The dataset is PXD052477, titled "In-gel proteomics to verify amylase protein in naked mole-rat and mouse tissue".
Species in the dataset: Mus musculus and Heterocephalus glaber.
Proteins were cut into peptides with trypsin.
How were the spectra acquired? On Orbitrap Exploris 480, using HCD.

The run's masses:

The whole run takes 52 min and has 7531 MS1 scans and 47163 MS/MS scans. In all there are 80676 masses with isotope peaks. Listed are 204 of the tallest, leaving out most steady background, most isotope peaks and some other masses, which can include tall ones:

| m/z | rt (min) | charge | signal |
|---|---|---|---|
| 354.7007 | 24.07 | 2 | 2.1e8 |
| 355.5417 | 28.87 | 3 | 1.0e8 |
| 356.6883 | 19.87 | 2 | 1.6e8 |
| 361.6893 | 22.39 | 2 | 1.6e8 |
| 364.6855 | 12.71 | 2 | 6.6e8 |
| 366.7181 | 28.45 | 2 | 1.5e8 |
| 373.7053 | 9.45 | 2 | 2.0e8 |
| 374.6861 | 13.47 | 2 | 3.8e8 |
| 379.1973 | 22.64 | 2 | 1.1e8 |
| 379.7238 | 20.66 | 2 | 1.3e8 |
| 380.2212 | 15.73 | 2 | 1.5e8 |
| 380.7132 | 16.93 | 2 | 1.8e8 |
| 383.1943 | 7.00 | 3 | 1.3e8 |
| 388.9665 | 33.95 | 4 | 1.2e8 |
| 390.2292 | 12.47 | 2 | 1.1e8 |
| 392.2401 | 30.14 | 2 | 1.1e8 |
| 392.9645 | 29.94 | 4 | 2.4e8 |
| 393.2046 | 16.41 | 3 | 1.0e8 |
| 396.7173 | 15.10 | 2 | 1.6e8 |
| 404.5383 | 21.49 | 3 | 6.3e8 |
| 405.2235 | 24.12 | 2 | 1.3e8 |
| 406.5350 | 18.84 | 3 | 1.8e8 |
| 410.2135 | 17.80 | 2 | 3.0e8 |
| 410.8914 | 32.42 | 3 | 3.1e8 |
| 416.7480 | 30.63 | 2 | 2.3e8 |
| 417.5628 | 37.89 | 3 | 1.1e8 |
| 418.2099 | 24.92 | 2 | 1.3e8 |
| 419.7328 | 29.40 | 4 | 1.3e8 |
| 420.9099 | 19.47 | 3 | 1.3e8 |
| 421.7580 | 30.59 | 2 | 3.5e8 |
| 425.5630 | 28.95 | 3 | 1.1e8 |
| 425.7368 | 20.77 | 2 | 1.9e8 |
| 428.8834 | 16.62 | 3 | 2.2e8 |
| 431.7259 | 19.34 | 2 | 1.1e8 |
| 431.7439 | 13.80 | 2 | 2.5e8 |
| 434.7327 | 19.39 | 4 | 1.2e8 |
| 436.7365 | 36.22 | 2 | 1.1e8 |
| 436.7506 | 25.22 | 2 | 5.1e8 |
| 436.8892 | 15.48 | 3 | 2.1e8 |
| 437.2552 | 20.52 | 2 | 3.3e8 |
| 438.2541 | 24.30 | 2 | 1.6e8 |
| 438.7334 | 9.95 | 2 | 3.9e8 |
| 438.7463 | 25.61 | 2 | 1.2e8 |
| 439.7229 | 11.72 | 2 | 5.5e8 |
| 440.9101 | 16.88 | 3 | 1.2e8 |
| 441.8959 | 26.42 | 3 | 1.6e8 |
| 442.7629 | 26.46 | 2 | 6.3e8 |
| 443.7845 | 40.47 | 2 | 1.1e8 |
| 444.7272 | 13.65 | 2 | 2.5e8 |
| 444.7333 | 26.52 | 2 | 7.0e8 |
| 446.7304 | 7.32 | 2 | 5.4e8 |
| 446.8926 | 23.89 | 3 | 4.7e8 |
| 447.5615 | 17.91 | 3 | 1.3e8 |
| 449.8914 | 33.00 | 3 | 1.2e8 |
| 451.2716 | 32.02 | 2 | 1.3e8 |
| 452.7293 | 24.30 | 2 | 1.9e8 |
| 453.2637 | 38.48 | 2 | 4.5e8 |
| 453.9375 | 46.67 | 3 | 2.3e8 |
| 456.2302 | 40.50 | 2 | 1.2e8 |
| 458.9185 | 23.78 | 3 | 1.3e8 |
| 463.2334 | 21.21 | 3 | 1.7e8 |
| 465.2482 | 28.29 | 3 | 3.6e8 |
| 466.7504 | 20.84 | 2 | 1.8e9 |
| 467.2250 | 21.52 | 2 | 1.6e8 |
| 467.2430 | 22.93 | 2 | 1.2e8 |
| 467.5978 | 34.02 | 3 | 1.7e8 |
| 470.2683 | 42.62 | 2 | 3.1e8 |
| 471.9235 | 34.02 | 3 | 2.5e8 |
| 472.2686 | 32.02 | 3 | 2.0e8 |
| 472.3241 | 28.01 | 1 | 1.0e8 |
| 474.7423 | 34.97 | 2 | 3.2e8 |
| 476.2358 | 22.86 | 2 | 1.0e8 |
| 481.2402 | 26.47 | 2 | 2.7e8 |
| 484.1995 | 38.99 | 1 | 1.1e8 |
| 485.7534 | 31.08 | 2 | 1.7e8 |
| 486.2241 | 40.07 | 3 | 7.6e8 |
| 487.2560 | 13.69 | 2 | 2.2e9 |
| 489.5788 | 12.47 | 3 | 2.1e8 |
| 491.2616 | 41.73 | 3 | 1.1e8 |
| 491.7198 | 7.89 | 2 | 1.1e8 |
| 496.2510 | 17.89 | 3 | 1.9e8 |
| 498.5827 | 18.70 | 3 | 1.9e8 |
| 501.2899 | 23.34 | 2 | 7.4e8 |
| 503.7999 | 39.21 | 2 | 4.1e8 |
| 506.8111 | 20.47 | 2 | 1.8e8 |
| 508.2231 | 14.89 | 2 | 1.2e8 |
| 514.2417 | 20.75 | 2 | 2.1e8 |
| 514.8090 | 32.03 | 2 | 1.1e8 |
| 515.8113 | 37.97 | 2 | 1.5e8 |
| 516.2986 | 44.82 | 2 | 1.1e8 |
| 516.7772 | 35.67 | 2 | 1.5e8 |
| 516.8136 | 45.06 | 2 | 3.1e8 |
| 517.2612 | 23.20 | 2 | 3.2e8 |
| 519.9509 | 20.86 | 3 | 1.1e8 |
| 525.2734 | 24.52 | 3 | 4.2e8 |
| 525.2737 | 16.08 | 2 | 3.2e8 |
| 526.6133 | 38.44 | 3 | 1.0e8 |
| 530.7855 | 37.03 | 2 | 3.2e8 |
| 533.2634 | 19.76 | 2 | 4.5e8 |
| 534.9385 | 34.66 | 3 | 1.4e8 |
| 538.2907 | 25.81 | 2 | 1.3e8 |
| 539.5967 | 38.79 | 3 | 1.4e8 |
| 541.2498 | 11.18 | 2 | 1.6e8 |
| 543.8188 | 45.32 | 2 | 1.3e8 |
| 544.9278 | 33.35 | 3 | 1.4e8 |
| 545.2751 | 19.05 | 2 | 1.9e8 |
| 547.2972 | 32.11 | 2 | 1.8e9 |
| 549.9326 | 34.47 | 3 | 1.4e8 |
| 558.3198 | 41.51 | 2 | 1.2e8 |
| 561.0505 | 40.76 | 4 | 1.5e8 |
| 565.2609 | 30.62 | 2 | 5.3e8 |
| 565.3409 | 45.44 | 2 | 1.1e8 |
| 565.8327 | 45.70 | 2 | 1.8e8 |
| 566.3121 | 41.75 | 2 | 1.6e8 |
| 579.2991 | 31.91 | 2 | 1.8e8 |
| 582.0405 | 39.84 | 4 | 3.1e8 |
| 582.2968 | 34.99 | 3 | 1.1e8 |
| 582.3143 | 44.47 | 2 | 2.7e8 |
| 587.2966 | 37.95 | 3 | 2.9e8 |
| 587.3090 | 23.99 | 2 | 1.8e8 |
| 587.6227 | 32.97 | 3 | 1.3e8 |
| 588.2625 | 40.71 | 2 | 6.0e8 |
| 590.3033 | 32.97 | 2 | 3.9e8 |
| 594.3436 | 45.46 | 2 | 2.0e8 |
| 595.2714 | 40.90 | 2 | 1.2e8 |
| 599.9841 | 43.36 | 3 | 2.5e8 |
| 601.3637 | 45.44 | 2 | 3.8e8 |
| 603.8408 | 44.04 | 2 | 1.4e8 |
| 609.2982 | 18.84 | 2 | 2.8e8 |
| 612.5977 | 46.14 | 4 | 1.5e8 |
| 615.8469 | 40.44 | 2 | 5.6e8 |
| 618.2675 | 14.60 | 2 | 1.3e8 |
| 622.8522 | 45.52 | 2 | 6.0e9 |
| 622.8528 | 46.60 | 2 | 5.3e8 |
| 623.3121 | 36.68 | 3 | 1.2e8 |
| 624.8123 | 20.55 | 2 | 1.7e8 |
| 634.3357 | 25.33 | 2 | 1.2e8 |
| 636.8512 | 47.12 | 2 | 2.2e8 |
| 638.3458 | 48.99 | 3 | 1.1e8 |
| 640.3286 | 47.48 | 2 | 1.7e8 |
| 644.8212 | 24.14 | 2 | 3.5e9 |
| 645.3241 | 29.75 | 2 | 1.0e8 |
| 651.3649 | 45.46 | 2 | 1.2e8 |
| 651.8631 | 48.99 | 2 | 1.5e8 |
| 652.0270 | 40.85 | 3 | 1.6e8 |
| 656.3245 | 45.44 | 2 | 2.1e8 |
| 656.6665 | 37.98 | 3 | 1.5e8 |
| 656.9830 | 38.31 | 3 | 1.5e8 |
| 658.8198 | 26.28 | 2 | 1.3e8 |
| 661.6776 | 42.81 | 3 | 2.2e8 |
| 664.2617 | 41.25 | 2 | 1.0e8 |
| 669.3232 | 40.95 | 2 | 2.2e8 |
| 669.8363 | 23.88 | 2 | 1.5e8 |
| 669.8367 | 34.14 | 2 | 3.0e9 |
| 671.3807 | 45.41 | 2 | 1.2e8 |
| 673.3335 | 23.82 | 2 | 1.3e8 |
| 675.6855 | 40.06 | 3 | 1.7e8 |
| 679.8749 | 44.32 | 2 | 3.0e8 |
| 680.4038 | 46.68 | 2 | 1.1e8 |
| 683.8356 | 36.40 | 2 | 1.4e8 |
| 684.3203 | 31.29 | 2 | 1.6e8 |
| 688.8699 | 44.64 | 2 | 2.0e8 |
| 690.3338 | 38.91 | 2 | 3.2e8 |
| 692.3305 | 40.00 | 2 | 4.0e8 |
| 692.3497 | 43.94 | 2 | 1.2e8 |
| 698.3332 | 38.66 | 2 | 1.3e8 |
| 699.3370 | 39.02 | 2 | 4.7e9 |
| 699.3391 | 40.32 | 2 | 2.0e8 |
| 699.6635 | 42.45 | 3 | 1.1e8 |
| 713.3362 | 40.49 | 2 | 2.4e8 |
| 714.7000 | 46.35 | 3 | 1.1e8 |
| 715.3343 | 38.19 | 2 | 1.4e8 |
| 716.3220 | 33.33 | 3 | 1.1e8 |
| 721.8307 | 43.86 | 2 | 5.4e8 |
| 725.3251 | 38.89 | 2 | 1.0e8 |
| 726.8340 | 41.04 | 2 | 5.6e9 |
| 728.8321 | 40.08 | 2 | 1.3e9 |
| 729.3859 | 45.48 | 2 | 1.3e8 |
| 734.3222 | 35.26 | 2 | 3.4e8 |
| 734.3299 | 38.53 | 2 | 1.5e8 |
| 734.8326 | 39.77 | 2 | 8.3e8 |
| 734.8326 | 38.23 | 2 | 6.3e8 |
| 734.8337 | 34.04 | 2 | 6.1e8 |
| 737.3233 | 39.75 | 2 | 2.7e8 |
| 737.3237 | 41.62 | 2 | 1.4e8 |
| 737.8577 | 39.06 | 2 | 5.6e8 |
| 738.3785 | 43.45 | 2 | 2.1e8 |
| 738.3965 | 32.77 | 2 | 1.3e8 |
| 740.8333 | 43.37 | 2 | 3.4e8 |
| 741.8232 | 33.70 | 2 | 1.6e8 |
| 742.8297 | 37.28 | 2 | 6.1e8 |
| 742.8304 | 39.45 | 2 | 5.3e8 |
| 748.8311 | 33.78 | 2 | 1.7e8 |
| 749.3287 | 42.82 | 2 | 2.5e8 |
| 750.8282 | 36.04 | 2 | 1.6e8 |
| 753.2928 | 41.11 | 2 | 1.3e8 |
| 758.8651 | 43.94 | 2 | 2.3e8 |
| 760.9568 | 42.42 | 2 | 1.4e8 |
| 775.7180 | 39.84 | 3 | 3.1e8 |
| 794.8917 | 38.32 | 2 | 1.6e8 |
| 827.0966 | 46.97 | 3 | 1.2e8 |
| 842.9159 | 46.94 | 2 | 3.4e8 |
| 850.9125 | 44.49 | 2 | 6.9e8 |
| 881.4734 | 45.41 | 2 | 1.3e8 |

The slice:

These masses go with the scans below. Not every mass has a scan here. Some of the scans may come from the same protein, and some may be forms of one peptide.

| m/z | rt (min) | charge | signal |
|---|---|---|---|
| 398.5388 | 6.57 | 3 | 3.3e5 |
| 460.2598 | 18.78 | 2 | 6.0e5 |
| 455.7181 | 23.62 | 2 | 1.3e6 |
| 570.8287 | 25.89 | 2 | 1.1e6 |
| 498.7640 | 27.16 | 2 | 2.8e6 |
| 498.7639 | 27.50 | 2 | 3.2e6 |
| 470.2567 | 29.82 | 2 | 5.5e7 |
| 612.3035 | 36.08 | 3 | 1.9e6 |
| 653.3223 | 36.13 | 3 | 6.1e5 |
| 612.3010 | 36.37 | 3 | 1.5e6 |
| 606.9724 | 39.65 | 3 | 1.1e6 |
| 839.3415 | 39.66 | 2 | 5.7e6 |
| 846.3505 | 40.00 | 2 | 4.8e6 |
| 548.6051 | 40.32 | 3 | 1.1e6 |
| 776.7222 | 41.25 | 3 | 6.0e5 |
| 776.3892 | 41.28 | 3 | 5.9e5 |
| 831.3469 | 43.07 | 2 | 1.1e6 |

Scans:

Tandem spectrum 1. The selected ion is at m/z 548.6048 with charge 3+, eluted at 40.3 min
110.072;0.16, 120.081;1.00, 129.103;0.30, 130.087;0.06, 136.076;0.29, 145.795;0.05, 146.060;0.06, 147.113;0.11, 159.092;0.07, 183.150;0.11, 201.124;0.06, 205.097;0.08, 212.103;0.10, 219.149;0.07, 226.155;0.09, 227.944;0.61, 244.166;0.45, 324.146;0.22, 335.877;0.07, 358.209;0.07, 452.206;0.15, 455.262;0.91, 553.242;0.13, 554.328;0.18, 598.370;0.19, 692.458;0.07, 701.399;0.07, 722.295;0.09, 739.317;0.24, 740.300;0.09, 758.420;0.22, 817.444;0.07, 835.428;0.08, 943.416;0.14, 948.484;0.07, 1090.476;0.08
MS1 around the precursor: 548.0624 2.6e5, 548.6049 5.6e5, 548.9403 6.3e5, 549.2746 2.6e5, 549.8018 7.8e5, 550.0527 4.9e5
Potential peptides:
1) WHQTADFGFVPNPK: confident, 99%
Fragment matches: y1 = 147.113 | y2 = 244.166 | y3 = 358.209 | y4 = 455.262 | y5 = 554.328 | y6 = 701.399 | y7 = 758.420 | b2 = 324.146 | b3 = 452.206 | b6 = 739.317 | b8 = 943.416 | b9 = 1090.476 | y1-H2O = 129.103 | y1-NH3 = 130.087 | y2-H2O = 226.155 | b6-NH3 = 722.295 | internal FG = 205.097 | internal PN = 212.103 | imm(H) = 110.072 | imm(F) = 120.081 | imm(W) = 159.092

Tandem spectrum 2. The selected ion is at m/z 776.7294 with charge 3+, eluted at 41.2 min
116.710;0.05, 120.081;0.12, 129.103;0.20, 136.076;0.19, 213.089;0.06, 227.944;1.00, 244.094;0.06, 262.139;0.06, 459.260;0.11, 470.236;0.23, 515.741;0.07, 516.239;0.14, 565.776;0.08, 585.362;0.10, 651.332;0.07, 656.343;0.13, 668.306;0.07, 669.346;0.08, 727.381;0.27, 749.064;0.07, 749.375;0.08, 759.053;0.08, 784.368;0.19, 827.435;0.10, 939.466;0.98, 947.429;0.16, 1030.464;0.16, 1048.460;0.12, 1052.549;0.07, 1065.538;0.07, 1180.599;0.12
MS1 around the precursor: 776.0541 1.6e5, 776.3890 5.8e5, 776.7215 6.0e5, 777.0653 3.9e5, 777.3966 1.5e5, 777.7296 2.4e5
Potential peptides:
1) AHM[Oxidation]VTLDYTVQLPDAGQAGAPR picked at isotope +1: probable, 90%
Fragment matches: y7 = 656.343 | y8 = 727.381 | y10 = 939.466 | y10 2+ = 470.236 | y11 = 1052.549 | y12 = 1180.599 | b6 = 669.346 | b7 = 784.368 | b8 = 947.429 | b9 = 1048.460 | b6-H2O = 651.332 | b9-H2O = 1030.464 | b9-H2O 2+ = 515.741 | internal PD = 213.089 | internal DAG = 244.094 | imm(Y) = 136.076 | b9-H2O 2+ isotope = 516.239

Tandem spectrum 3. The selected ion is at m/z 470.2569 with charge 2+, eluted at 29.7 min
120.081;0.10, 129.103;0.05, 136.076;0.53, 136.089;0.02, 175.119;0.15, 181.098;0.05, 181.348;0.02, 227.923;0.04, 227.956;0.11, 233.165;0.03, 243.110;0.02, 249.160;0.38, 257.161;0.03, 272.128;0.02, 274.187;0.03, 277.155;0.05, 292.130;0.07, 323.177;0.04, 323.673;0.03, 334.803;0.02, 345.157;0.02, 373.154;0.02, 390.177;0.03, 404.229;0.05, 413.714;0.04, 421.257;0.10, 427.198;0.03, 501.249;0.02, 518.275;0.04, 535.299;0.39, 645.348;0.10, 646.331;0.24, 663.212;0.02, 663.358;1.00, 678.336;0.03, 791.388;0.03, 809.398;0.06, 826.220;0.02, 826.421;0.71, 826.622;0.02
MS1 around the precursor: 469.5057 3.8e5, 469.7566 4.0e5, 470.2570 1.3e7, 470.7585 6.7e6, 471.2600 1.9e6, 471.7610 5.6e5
Potential peptides:
1) IYQNFVR: confident, 99%
Fragment matches: y1 = 175.119 | y2 = 274.187 | y3 = 421.257 | y4 = 535.299 | y5 = 663.358 | y6 = 826.421 | y6 2+ = 413.714 | b2 = 277.155 | y2-NH3 = 257.161 | y3-NH3 = 404.229 | y4-NH3 = 518.275 | y5-NH3 = 646.331 | y5-NH3 2+ = 323.673 | y6-NH3 = 809.398 | b4-H2O = 501.249 | a2 = 249.160 | internal QN = 243.110 | internal YQ = 292.130 | internal QNF = 390.177 | imm(F) = 120.081 | imm(Y) = 136.076

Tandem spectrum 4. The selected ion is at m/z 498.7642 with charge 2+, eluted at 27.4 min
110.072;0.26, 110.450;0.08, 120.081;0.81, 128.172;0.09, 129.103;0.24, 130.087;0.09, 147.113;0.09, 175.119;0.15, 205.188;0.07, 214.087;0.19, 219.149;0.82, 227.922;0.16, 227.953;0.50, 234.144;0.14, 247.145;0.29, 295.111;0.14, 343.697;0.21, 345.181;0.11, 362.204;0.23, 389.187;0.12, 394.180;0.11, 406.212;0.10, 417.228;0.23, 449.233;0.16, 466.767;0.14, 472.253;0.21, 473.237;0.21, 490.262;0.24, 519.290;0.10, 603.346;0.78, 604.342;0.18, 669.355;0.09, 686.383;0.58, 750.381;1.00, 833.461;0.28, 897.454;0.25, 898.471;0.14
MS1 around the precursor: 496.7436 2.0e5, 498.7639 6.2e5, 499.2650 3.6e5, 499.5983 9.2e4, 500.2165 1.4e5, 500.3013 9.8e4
Potential peptides:
1) VFM[Oxidation]LQQSK: confident, 99%
Fragment matches: y1 = 147.113 | y2 = 234.144 | y3 = 362.204 | y4 = 490.262 | y5 = 603.346 | y6 = 750.381 | y7 = 897.454 | y7 2+ = 449.233 | b2 = 247.145 | b3 = 394.180 | y1-H2O = 129.103 | y1-NH3 = 130.087 | y4-H2O = 472.253 | y4-NH3 = 473.237 | y6-CH4SO = 686.383 | y7-CH4SO 2+ = 417.228 | a2 = 219.149 | parent-CH4SO 2+ = 466.767 | internal FM[Oxidation] = 295.111 | internal M[Oxidation]LQ = 389.187 | imm(F) = 120.081

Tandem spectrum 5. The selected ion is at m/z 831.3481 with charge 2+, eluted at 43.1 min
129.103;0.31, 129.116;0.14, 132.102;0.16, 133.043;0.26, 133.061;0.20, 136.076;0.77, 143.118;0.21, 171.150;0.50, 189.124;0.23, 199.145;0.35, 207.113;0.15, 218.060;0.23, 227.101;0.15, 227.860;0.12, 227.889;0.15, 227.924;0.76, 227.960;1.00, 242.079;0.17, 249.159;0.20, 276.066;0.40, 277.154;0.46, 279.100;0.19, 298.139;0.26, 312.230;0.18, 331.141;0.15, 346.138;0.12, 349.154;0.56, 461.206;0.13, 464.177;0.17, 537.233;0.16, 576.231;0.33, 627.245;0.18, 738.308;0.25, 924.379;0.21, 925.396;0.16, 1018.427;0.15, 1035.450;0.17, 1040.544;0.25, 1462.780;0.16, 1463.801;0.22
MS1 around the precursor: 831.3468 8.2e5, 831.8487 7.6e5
Potential peptides:
1) LYMENSPEAYDC[Carbamidomethyl]GL: confident, 99%
Fragment matches: y1 = 132.102 | y2 = 189.124 | y3 = 349.154 | y4 = 464.177 | y5 = 627.245 | y8 = 924.379 | b2 = 277.154 | b4 = 537.233 | b6 = 738.308 | b9 = 1035.450 | b9-NH3 = 1018.427 | a2 = 249.159 | internal PEA = 298.139 | internal PEAY = 461.206 | internal PEAYD = 576.231 | imm(C(cam)) = 133.043 | imm(Y) = 136.076

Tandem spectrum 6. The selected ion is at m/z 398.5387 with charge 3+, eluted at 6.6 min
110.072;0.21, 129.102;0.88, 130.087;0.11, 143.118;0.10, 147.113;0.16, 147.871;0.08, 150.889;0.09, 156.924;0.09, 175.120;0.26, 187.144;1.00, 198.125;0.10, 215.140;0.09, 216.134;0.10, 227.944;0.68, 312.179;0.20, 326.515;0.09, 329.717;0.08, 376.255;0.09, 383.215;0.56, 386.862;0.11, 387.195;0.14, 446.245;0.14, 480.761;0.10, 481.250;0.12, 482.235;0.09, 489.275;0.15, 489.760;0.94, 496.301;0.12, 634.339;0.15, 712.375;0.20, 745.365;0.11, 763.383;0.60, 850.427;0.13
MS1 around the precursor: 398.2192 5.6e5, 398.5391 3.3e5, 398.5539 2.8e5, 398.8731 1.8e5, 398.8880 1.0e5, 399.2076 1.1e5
Potential peptides:
1) DTHKSEIAHR: probable, 95%
Fragment matches: y1 = 175.120 | y2 = 312.179 | y3 = 383.215 | y4 = 496.301 | y6 = 712.375 | y8 2+ = 489.275 | y8 3+ = 326.515 | b4 = 482.235 | y8-NH3 2+ = 480.761 | imm(H) = 110.072

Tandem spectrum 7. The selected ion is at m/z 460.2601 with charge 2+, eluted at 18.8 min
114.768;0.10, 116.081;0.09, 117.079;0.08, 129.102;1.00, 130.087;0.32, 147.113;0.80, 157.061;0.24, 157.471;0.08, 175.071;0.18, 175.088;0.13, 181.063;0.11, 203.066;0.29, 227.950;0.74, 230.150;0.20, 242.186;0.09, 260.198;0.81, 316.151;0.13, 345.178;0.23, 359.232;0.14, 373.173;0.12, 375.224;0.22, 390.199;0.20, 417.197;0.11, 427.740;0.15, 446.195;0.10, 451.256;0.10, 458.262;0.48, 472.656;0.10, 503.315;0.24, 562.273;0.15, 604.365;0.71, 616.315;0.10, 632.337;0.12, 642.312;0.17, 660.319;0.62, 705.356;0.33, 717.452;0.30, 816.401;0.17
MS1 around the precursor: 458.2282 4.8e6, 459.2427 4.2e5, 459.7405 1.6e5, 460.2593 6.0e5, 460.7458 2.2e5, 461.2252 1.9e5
Potential peptides:
1) SDLTKDIK: confident, 99%
Fragment matches: y1 = 147.113 | y2 = 260.198 | y3 = 375.224 | y4 = 503.315 | y5 = 604.365 | y6 = 717.452 | y6 2+ = 359.232 | b2 = 203.066 | b3 = 316.151 | b4 = 417.197 | b6 = 660.319 | y1-H2O = 129.102 | y1-NH3 = 130.087 | y2-H2O = 242.186 | b6-H2O = 642.312 | a2 = 175.071 | parent-H2O 2+ = 451.256 | internal TK = 230.150 | internal TKD = 345.178 | internal DLTK = 458.262

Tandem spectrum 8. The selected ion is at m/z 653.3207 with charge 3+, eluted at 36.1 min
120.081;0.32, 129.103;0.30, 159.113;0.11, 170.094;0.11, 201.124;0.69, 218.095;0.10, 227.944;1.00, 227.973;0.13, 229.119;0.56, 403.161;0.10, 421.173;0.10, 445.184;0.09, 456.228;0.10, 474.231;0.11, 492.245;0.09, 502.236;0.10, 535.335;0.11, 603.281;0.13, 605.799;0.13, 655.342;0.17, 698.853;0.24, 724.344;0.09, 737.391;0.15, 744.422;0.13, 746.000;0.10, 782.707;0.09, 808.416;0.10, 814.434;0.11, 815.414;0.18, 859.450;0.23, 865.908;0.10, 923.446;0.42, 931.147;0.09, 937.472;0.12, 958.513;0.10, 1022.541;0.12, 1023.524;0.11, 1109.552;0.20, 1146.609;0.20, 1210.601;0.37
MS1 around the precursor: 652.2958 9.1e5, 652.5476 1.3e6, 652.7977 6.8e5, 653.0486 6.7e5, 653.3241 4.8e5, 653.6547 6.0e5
Potential peptides:
1) VEEGFSVTSVDASDKM[Oxidation]LK: confident, 99%
Fragment matches: y4 = 535.335 | y6 = 737.391 | y7 = 808.416 | y8 = 923.446 | y10 = 1109.552 | y11 = 1210.601 | y11 2+ = 605.799 | y12 2+ = 655.342 | y13 2+ = 698.853 | b2 = 229.119 | y1-H2O = 129.103 | y7-CH4SO = 744.422 | y8-CH4SO = 859.450 | y11-CH4SO = 1146.609 | a2 = 201.124 | internal EGFS = 421.173 | imm(F) = 120.081

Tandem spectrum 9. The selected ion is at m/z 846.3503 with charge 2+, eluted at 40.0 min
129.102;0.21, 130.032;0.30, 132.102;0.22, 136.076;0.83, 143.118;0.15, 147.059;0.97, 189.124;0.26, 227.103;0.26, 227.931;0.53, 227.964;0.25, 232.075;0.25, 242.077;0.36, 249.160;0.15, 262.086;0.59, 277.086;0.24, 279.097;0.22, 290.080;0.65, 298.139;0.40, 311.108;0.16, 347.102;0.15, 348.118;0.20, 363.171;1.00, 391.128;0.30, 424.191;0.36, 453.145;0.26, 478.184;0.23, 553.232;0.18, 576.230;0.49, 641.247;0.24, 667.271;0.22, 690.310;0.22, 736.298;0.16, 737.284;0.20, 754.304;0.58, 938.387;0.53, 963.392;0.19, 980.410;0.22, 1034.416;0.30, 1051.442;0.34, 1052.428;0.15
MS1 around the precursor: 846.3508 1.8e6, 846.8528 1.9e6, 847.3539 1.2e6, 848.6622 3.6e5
Potential peptides:
1) LYM[Oxidation]ENSPEAYDC[Propionamide]GL: probable, 90%
Fragment matches: y1 = 132.102 | y2 = 189.124 | y3 = 363.171 | y8 = 938.387 | b3 = 424.191 | b4 = 553.232 | b5 = 667.271 | b6 = 754.304 | b8 = 980.410 | b9 = 1051.442 | b6-CH4SO = 690.310 | b6-H2O = 736.298 | b6-NH3 = 737.284 | b8-NH3 = 963.392 | b9-NH3 = 1034.416 | a2 = 249.160 | internal PE = 227.103 | internal C[Propionamide]G = 232.075 | internal DC[Propionamide]-CO = 262.086 | internal M[Oxidation]E = 277.086 | internal YD = 279.097 | internal DC[Propionamide] = 290.080 | internal PEA = 298.139 | internal YM[Oxidation] = 311.108 | internal DC[Propionamide]G = 347.102 | internal M[Oxidation]EN = 391.128 | internal YDC[Propionamide] = 453.145 | internal PEAYD = 576.230 | imm(Y) = 136.076

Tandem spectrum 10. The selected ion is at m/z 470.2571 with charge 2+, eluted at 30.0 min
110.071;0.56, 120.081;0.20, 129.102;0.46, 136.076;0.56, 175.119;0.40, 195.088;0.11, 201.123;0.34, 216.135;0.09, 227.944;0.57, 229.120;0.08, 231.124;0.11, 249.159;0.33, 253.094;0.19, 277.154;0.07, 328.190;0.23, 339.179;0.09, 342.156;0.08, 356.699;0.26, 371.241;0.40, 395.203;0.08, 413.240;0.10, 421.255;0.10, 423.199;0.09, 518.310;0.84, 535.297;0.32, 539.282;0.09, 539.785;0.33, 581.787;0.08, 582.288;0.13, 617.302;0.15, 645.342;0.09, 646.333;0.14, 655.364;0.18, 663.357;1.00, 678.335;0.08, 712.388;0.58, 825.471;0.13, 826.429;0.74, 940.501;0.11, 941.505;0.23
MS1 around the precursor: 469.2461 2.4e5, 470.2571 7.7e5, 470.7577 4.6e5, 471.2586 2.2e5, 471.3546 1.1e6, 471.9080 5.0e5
The same precursor as scan 3 and at about the same time. Recurring here: that scan's b2, y1, y3, y4, y5 and y6.
Potential peptides:
1) IYQNFVR: probable, 95%
Fragment matches: y1 = 175.119 | y3 = 421.255 | y4 = 535.297 | y5 = 663.357 | y6 = 826.429 | b2 = 277.154 | y5-NH3 = 646.333 | a2 = 249.159 | imm(F) = 120.081 | imm(Y) = 136.076

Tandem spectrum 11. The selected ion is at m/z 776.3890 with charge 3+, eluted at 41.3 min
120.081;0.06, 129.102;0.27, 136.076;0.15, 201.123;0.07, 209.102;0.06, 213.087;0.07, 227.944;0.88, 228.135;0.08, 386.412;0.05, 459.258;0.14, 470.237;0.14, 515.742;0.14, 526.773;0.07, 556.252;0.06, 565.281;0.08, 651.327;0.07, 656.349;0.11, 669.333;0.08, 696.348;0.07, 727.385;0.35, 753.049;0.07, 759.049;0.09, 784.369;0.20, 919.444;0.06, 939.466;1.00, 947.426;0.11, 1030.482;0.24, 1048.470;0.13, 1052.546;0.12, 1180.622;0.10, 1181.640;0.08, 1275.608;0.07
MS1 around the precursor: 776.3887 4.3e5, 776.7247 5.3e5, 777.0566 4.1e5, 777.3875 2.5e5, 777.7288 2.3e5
Potential peptides:
1) AHM[Oxidation]VTLDYTVQLPDAGQAGAPR: confident, 99%
Fragment matches: y7 = 656.349 | y8 = 727.385 | y10 = 939.466 | y10 2+ = 470.237 | y11 = 1052.546 | y11 2+ = 526.773 | y12 = 1180.622 | b2 = 209.102 | b5 = 556.252 | b6 = 669.333 | b7 = 784.369 | b8 = 947.426 | b9 = 1048.470 | b11 = 1275.608 | b6-H2O = 651.327 | b9-H2O = 1030.482 | b9-H2O 2+ = 515.742 | b10-H2O 2+ = 565.281 | internal VT = 201.123 | internal PD = 213.087 | internal VQ = 228.135 | imm(Y) = 136.076

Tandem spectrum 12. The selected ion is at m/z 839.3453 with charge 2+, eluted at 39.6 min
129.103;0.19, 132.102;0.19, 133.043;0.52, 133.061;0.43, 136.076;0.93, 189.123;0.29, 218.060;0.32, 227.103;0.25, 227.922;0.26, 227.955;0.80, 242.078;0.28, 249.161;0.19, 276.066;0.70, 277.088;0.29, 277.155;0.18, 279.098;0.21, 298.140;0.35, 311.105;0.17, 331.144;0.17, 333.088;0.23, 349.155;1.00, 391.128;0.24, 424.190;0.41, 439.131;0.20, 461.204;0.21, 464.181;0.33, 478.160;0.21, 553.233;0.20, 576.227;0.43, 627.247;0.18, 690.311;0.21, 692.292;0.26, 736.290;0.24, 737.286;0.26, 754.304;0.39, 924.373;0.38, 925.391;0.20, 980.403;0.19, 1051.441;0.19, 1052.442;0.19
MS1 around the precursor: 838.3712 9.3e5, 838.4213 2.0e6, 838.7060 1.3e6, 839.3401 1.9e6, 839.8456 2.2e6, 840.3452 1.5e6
Against scan 9, this peptide measures about 14.01 Da lighter. Recurring here: that scan's b3, b4, b6, b8, b9, y1 and y2. Shifted by that mass: scan 9's y3 to 349.155, y8 to 924.373.
Potential peptides:
1) LYM[Oxidation]ENSPEAYDC[Carbamidomethyl]GL: confident, 99%
Fragment matches: y1 = 132.102 | y2 = 189.123 | y3 = 349.155 | y4 = 464.181 | y5 = 627.247 | y8 = 924.373 | b2 = 277.155 | b3 = 424.190 | b4 = 553.233 | b6 = 754.304 | b8 = 980.403 | b9 = 1051.441 | y3-H2O = 331.144 | b6-CH4SO = 690.311 | b6-NH3 = 737.286 | a2 = 249.161 | internal C[Carbamidomethyl]G = 218.060 | internal PE = 227.103 | internal DC[Carbamidomethyl] = 276.066 | internal YD = 279.098 | internal PEA = 298.140 | internal YM[Oxidation] = 311.105 | internal DC[Carbamidomethyl]G = 333.088 | internal M[Oxidation]EN = 391.128 | internal YDC[Carbamidomethyl] = 439.131 | internal PEAY = 461.204 | internal M[Oxidation]ENS = 478.160 | internal PEAYD = 576.227 | imm(C(cam)) = 133.043 | imm(Y) = 136.076 | b9 isotope = 1052.442

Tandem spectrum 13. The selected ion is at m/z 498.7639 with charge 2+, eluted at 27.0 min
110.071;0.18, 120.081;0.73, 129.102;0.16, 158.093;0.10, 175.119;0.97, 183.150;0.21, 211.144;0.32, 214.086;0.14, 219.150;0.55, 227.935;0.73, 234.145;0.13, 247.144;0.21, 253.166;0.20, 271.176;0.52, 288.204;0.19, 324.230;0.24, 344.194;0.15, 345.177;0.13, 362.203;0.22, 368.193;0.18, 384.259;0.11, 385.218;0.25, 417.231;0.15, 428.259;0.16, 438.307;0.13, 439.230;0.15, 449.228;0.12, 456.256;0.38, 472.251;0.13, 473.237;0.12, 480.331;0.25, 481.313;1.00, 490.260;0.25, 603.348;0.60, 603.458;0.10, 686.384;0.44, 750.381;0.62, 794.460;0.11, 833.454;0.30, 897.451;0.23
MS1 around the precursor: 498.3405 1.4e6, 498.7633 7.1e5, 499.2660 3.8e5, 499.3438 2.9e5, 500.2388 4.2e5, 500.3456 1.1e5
Same precursor as scan 4 and at about the same time. Shared peaks include that scan's b2, y2, y3, y4, y5, y6, y7 and y7 2+.
Potential peptides:
1) VFM[Oxidation]LQQSK: confident, 99%
Fragment matches: y2 = 234.145 | y3 = 362.203 | y4 = 490.260 | y5 = 603.348 | y6 = 750.381 | y7 = 897.451 | y7 2+ = 449.228 | b2 = 247.144 | y1-H2O = 129.102 | y3-H2O = 344.194 | y3-NH3 = 345.177 | y4-H2O = 472.251 | y4-NH3 = 473.237 | y6-CH4SO = 686.384 | y7-CH4SO = 833.454 | y7-CH4SO 2+ = 417.231 | a2 = 219.150 | imm(F) = 120.081

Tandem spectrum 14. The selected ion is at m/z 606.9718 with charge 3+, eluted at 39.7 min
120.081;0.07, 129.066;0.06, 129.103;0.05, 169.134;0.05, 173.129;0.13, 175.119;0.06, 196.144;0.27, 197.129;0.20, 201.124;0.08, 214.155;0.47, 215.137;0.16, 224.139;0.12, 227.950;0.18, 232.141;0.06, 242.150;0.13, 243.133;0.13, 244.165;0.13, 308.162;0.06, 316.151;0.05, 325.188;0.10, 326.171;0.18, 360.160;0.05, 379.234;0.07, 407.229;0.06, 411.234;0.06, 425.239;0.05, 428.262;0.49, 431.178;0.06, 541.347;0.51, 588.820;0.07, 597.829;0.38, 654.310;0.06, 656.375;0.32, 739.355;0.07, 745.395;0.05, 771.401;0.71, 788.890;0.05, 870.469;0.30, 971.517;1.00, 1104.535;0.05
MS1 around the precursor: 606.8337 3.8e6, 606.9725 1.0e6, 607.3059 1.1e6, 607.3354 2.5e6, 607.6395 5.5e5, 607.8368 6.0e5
Potential peptides:
1) LEVMELQEC[Carbamidomethyl]VDKTPK: probable, 90%
Fragment matches: y2 = 244.165 | y9 = 1104.535 | y12 2+ = 739.355 | y13 2+ = 788.890 | b2 = 243.133 | y1-H2O = 129.103 | a2 = 215.137

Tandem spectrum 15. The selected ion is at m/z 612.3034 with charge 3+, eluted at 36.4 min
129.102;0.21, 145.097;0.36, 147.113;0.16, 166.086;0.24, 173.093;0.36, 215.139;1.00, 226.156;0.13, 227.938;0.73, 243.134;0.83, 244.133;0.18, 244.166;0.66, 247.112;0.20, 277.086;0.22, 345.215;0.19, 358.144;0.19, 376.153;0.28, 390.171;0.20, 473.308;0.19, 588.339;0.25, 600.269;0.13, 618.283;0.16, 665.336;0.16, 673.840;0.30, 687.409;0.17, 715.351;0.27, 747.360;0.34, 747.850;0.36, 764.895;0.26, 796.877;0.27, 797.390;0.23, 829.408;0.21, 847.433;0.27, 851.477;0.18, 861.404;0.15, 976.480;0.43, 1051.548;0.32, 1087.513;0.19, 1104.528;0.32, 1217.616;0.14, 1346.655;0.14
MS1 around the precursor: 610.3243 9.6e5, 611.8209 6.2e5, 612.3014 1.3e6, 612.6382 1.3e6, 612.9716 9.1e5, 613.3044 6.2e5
Against scan 14, the neutral mass is about 15.99 Da heavier. Recurring here: that scan's b2, y2 and y9. Moved by the same mass, divided by the ion's charge: scan 14's y12 2+ to 747.360, y13 2+ to 796.877.
Potential peptides:
1) LEVM[Oxidation]ELQEC[Carbamidomethyl]VDKTPK: confident, 99%
Fragment matches: y1 = 147.113 | y2 = 244.166 | y3 = 345.215 | y4 = 473.308 | y5 = 588.339 | y6 = 687.409 | y7 = 847.433 | y8 = 976.480 | y9 = 1104.528 | y10 = 1217.616 | y11 = 1346.655 | y11 2+ = 673.840 | y12 2+ = 747.360 | y13 2+ = 796.877 | y14 2+ = 861.404 | b2 = 243.134 | b5 = 618.283 | y1-H2O = 129.102 | y2-H2O = 226.156 | y7-H2O = 829.408 | y9-NH3 = 1087.513 | y12-CH4SO 2+ = 715.351 | b5-H2O = 600.269 | a2 = 215.139 | internal VM[Oxidation] = 247.112 | internal M[Oxidation]E = 277.086 | internal EVM[Oxidation]-H2O = 358.144 | internal EVM[Oxidation] = 376.153 | internal M[Oxidation]EL = 390.171

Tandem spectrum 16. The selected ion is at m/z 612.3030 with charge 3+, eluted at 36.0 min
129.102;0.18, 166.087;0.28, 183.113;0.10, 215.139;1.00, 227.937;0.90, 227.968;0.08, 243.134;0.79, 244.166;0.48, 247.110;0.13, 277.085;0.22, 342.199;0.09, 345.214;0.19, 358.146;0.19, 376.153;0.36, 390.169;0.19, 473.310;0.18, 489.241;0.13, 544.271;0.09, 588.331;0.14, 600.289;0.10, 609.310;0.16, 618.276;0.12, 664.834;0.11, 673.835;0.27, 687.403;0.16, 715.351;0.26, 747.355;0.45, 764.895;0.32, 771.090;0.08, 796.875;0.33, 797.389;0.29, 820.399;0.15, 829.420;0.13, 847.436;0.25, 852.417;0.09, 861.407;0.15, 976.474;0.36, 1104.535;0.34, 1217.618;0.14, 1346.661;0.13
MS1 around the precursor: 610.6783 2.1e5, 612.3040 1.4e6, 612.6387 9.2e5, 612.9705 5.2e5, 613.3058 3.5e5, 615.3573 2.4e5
The same precursor as scan 15 and at about the same time. Shared peaks include scan 15's y8, y9, y10, y11, y11 2+, y12 2+, y13 2+ and y14 2+.
Potential peptides:
1) LEVM[Oxidation]ELQEC[Carbamidomethyl]VDKTPK: confident, 99%
Fragment matches: y2 = 244.166 | y3 = 345.214 | y4 = 473.310 | y5 = 588.331 | y6 = 687.403 | y7 = 847.436 | y8 = 976.474 | y9 = 1104.535 | y10 = 1217.618 | y10 2+ = 609.310 | y11 = 1346.661 | y11 2+ = 673.835 | y12 2+ = 747.355 | y13 2+ = 796.875 | y14 2+ = 861.407 | b2 = 243.134 | b3 = 342.199 | b4 = 489.241 | b5 = 618.276 | y1-H2O = 129.102 | y7-H2O = 829.420 | y11-H2O 2+ = 664.834 | y12-CH4SO 2+ = 715.351 | y14-H2O 2+ = 852.417 | a2 = 215.139 | internal VM[Oxidation] = 247.110 | internal M[Oxidation]E = 277.085 | internal EVM[Oxidation]-H2O = 358.146 | internal EVM[Oxidation] = 376.153 | internal M[Oxidation]EL = 390.169

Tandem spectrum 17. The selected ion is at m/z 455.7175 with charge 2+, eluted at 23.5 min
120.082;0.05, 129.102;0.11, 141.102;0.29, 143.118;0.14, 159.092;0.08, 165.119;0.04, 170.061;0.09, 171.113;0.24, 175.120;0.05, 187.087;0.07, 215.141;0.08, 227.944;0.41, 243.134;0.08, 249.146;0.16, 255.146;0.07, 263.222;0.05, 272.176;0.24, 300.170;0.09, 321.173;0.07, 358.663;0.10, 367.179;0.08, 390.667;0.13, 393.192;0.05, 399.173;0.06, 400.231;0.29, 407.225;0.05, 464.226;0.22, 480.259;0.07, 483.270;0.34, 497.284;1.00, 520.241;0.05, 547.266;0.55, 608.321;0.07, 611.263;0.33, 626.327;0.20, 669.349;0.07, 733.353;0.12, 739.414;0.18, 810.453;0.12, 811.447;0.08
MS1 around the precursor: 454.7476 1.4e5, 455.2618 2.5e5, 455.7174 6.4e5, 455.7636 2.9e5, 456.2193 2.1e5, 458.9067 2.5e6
Potential peptides:
1) LWM[Oxidation]AAM[Oxidation]R: confident, 99%
Fragment matches: y1 = 175.120 | y3 = 393.192 | y4 = 464.226 | y5 = 611.263 | y6 2+ = 399.173 | b2 = 300.170 | y5-CH4SO = 547.266 | y6-NH3 2+ = 390.667 | a2 = 272.176 | imm(W) = 159.092
Probable co-eluting peptide: VAIEPGAPR, 2+, precursor 455.26. Ions: b2 = 171.113 | y4 = 400.231 | y5 = 497.284 | y6 = 626.327 | y7 = 739.414

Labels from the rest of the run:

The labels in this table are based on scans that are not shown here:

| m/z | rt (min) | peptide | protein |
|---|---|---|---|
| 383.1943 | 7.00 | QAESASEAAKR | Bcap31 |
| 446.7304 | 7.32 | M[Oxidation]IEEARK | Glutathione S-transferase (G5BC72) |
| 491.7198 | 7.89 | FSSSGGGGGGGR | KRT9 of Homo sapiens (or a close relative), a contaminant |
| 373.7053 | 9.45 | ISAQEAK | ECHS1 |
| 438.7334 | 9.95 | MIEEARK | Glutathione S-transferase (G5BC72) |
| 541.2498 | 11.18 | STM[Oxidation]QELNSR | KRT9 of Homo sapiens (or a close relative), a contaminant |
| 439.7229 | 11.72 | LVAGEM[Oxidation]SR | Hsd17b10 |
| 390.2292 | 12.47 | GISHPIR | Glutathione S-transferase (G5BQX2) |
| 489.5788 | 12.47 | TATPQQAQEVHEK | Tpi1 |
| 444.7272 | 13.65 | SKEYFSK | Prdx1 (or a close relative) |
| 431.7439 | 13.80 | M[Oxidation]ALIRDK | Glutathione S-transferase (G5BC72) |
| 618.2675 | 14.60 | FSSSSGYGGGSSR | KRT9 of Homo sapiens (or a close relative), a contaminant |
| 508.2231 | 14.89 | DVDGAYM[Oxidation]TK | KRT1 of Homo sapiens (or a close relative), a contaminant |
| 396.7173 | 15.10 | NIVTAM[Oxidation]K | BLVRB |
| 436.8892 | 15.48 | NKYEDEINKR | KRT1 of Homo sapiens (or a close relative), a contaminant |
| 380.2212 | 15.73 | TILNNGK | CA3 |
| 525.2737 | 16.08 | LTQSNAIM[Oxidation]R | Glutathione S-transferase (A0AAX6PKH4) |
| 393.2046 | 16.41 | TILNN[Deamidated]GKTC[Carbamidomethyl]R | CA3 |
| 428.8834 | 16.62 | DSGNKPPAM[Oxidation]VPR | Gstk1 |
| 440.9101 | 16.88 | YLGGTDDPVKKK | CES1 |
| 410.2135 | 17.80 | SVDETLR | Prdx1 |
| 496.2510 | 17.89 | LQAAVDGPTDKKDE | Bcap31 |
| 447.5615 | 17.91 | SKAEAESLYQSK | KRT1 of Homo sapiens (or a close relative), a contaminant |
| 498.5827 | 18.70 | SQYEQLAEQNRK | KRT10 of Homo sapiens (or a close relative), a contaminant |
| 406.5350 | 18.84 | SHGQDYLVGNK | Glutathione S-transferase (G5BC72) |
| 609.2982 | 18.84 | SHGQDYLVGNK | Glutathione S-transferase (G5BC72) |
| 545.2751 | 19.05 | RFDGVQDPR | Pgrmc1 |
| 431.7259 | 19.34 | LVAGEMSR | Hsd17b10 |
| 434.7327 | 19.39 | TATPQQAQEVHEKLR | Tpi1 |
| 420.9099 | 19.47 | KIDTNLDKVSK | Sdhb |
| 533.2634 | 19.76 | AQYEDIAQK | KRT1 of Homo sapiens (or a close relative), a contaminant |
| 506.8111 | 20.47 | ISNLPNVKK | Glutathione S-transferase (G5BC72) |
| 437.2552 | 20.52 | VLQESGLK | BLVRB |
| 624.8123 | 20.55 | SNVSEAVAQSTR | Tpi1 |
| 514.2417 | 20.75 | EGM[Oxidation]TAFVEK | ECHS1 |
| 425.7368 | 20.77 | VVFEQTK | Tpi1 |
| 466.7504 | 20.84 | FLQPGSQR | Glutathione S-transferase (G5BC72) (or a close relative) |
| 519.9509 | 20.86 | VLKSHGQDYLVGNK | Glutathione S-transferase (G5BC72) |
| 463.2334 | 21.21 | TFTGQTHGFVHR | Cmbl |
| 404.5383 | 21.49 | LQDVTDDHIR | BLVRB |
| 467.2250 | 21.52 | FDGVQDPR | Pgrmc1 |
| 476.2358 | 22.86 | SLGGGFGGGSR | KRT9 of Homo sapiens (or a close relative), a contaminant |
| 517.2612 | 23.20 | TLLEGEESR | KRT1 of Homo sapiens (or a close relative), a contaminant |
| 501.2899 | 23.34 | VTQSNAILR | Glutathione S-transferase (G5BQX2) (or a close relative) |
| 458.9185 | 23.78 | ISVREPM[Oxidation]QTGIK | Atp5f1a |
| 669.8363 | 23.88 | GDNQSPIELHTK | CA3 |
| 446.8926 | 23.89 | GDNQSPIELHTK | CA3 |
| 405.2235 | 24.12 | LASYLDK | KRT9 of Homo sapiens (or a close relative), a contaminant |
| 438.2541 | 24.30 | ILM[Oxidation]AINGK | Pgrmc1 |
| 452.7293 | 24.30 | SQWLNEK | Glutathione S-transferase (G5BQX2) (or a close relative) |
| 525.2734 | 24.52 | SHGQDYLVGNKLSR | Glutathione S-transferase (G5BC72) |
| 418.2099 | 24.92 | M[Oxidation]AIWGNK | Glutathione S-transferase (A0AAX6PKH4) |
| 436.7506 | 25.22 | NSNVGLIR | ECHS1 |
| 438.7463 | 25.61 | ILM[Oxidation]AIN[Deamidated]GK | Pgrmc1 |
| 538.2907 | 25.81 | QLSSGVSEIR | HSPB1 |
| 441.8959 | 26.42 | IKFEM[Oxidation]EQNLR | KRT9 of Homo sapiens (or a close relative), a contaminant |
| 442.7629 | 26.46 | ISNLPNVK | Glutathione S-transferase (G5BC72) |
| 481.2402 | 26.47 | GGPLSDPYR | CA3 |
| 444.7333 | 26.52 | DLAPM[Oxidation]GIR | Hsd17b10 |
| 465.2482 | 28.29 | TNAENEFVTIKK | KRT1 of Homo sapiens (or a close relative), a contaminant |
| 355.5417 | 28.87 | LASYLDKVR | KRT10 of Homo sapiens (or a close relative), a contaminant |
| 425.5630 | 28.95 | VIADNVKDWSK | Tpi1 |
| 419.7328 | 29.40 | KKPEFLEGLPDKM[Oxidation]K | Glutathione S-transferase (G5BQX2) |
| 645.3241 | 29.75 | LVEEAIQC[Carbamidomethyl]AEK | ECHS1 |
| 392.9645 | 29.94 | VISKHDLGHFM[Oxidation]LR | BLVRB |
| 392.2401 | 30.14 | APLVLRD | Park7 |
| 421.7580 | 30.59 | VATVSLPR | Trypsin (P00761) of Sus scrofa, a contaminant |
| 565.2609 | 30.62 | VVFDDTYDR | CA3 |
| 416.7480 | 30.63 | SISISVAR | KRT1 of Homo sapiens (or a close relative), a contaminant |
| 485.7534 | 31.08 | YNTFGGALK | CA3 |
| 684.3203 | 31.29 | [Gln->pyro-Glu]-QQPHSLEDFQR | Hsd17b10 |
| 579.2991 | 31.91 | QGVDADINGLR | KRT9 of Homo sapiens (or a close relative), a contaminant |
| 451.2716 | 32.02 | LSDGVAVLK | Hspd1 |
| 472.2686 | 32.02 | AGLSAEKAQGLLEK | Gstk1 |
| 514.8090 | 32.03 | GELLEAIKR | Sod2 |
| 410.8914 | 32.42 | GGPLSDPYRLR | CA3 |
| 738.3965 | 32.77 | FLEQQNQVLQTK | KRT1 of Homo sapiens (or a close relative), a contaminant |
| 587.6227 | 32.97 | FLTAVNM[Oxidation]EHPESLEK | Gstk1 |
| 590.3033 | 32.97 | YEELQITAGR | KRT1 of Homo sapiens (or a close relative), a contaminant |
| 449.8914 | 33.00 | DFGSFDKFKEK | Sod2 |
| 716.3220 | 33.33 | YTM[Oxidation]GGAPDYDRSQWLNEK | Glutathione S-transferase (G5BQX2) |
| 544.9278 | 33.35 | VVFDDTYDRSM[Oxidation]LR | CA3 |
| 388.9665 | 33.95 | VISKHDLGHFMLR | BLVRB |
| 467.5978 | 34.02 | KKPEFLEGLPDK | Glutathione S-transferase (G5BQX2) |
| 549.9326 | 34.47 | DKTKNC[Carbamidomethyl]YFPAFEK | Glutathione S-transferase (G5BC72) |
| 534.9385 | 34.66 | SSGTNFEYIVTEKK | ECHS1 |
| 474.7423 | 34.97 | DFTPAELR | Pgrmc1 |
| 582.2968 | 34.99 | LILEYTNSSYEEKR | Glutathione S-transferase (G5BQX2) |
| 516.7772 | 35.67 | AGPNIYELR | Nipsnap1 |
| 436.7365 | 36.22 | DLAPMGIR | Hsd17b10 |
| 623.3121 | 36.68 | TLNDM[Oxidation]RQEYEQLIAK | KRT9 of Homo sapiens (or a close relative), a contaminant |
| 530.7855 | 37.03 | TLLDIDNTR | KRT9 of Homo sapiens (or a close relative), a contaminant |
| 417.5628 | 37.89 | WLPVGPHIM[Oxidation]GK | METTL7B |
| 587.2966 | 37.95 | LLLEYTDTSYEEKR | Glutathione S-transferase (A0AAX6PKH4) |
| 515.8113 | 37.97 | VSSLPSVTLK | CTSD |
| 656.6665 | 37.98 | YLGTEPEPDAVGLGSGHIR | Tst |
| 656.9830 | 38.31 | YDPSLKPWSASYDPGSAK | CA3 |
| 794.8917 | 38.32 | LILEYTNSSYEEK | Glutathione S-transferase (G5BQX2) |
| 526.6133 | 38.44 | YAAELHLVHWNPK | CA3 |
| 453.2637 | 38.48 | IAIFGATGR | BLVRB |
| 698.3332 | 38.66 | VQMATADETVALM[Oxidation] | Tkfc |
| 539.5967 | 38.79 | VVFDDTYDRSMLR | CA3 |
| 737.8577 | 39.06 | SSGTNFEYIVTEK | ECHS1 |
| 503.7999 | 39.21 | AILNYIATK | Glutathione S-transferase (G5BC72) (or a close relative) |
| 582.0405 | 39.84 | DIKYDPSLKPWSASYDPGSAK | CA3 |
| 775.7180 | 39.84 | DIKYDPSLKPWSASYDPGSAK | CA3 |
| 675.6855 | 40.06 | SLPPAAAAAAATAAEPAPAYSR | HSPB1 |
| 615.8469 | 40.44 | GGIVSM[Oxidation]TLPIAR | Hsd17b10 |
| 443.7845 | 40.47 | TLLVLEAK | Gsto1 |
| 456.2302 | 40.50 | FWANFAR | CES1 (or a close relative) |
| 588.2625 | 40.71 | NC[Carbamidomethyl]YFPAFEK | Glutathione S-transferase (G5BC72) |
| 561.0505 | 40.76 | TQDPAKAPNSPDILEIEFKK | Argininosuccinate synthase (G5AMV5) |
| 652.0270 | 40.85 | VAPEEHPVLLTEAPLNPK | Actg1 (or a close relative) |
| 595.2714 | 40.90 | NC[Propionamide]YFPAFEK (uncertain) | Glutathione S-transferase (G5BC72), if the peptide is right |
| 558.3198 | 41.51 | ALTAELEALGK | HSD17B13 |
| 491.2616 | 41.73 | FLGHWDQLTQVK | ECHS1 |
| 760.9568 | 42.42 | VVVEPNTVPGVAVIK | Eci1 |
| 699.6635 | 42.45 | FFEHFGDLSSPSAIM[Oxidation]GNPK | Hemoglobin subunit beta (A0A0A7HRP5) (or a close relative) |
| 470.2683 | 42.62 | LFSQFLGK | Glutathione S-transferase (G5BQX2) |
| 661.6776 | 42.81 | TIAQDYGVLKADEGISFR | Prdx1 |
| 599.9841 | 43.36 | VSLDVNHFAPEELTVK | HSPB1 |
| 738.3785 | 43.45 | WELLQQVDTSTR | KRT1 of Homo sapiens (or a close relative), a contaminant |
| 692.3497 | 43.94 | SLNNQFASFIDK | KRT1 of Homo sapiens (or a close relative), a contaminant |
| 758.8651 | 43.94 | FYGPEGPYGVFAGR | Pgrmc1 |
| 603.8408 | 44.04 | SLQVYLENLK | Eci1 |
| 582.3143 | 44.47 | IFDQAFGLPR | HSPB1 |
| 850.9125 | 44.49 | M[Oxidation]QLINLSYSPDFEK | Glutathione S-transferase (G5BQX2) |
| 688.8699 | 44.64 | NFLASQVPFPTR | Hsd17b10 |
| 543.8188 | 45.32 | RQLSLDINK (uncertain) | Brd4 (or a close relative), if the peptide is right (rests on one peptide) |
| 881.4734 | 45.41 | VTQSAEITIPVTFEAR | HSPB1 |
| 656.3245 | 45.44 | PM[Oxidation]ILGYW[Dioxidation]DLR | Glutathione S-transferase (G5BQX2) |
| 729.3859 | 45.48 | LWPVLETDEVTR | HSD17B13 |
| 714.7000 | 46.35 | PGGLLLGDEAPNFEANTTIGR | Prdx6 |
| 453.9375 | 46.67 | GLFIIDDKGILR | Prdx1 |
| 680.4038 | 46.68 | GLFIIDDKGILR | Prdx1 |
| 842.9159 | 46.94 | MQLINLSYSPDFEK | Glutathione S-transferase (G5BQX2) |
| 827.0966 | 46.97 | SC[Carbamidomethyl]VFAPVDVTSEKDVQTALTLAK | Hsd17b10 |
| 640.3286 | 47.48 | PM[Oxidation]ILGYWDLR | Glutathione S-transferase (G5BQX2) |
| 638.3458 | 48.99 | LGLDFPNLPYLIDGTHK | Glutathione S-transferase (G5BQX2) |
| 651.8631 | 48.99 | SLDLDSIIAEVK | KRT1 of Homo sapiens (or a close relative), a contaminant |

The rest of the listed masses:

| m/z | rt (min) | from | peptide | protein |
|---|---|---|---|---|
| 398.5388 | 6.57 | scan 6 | DTHKSEIAHR | ALB of Bos taurus, a contaminant |
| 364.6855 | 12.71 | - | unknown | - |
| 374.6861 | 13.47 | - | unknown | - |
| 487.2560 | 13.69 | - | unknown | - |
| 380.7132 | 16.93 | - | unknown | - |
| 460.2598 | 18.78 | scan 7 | SDLTKDIK | GNMT |
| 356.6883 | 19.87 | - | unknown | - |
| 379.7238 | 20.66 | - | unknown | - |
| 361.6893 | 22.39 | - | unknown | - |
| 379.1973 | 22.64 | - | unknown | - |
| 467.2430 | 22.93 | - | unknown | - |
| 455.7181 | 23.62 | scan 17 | LWM[Oxidation]AAM[Oxidation]R | Gsto1 |
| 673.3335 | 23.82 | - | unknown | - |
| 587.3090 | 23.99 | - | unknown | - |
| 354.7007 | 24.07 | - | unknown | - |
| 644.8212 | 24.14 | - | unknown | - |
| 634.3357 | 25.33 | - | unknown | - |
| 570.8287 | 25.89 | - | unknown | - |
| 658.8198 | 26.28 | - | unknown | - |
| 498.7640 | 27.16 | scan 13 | VFM[Oxidation]LQQSK | Gsto1 |
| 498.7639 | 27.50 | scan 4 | VFM[Oxidation]LQQSK | Gsto1 |
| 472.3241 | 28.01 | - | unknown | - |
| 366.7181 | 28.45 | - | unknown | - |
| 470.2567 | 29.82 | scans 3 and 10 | IYQNFVR | Gsto1 |
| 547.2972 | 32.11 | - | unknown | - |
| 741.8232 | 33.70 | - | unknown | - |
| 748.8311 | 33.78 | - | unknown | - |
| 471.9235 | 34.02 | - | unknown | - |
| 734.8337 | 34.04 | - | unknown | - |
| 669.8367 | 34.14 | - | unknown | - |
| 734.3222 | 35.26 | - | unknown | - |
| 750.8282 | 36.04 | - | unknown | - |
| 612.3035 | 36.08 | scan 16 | LEVM[Oxidation]ELQEC[Carbamidomethyl]VDKTPK | Gsto1 |
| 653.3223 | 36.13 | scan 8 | VEEGFSVTSVDASDKM[Oxidation]LK | GNMT |
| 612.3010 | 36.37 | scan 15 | LEVM[Oxidation]ELQEC[Carbamidomethyl]VDKTPK | Gsto1 |
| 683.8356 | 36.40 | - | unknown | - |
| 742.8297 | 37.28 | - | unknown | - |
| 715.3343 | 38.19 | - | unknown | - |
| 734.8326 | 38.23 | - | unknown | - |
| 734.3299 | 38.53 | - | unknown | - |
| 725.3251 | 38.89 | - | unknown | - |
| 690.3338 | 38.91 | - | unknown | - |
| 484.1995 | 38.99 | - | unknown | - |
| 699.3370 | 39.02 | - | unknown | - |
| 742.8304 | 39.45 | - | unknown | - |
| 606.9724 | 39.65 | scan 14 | LEVMELQEC[Carbamidomethyl]VDKTPK | Gsto1 |
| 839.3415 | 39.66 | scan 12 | LYM[Oxidation]ENSPEAYDC[Carbamidomethyl]GL | Gsto1 |
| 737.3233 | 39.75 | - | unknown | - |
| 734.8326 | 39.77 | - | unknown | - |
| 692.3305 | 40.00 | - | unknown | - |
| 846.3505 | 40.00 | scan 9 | LYM[Oxidation]ENSPEAYDC[Propionamide]GL | Gsto1 |
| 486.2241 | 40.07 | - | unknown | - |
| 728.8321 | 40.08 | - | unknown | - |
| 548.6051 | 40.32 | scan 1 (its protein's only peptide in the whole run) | WHQTADFGFVPNPK | Sialate O-acetylesterase (G5C496) (rests on one peptide) |
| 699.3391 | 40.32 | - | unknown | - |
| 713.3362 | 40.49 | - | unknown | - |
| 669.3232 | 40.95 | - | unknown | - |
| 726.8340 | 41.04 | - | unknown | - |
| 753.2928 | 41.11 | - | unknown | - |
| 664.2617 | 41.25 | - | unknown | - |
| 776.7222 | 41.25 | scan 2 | AHM[Oxidation]VTLDYTVQLPDAGQAGAPR picked at isotope +1 | GNMT |
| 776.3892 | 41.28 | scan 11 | AHM[Oxidation]VTLDYTVQLPDAGQAGAPR | GNMT |
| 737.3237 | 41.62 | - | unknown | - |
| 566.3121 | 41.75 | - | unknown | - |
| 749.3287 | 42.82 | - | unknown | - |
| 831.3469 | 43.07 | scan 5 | LYMENSPEAYDC[Carbamidomethyl]GL | Gsto1 |
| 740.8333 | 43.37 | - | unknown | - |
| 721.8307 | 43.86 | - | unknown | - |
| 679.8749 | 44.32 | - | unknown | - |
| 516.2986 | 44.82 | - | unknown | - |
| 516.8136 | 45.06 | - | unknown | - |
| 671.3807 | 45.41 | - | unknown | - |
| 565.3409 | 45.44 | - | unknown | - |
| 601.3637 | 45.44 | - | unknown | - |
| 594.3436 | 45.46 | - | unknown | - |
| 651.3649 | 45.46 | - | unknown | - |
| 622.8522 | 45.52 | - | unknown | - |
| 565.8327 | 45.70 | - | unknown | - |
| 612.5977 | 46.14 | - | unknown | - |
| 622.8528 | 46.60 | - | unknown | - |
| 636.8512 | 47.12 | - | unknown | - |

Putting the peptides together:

- Scans 2, 7, 8 and 11: 3 peptides of Glycine N-methyltransferase (GNMT, A0A0P6J8Z4, Heterocephalus glaber). These scans cover residues 76-93, 199-206 and 216-237 of its 295 residues.
- Scans 3, 4, 5, 9, 10, 12, 13, 14, 15, 16 and 17: 5 peptides of Glutathione S-transferase omega (Gsto1, G5C8J3, Heterocephalus glaber). These scans cover residues 127-134, 182-196, 199-205 and 219-239 of its 239 residues.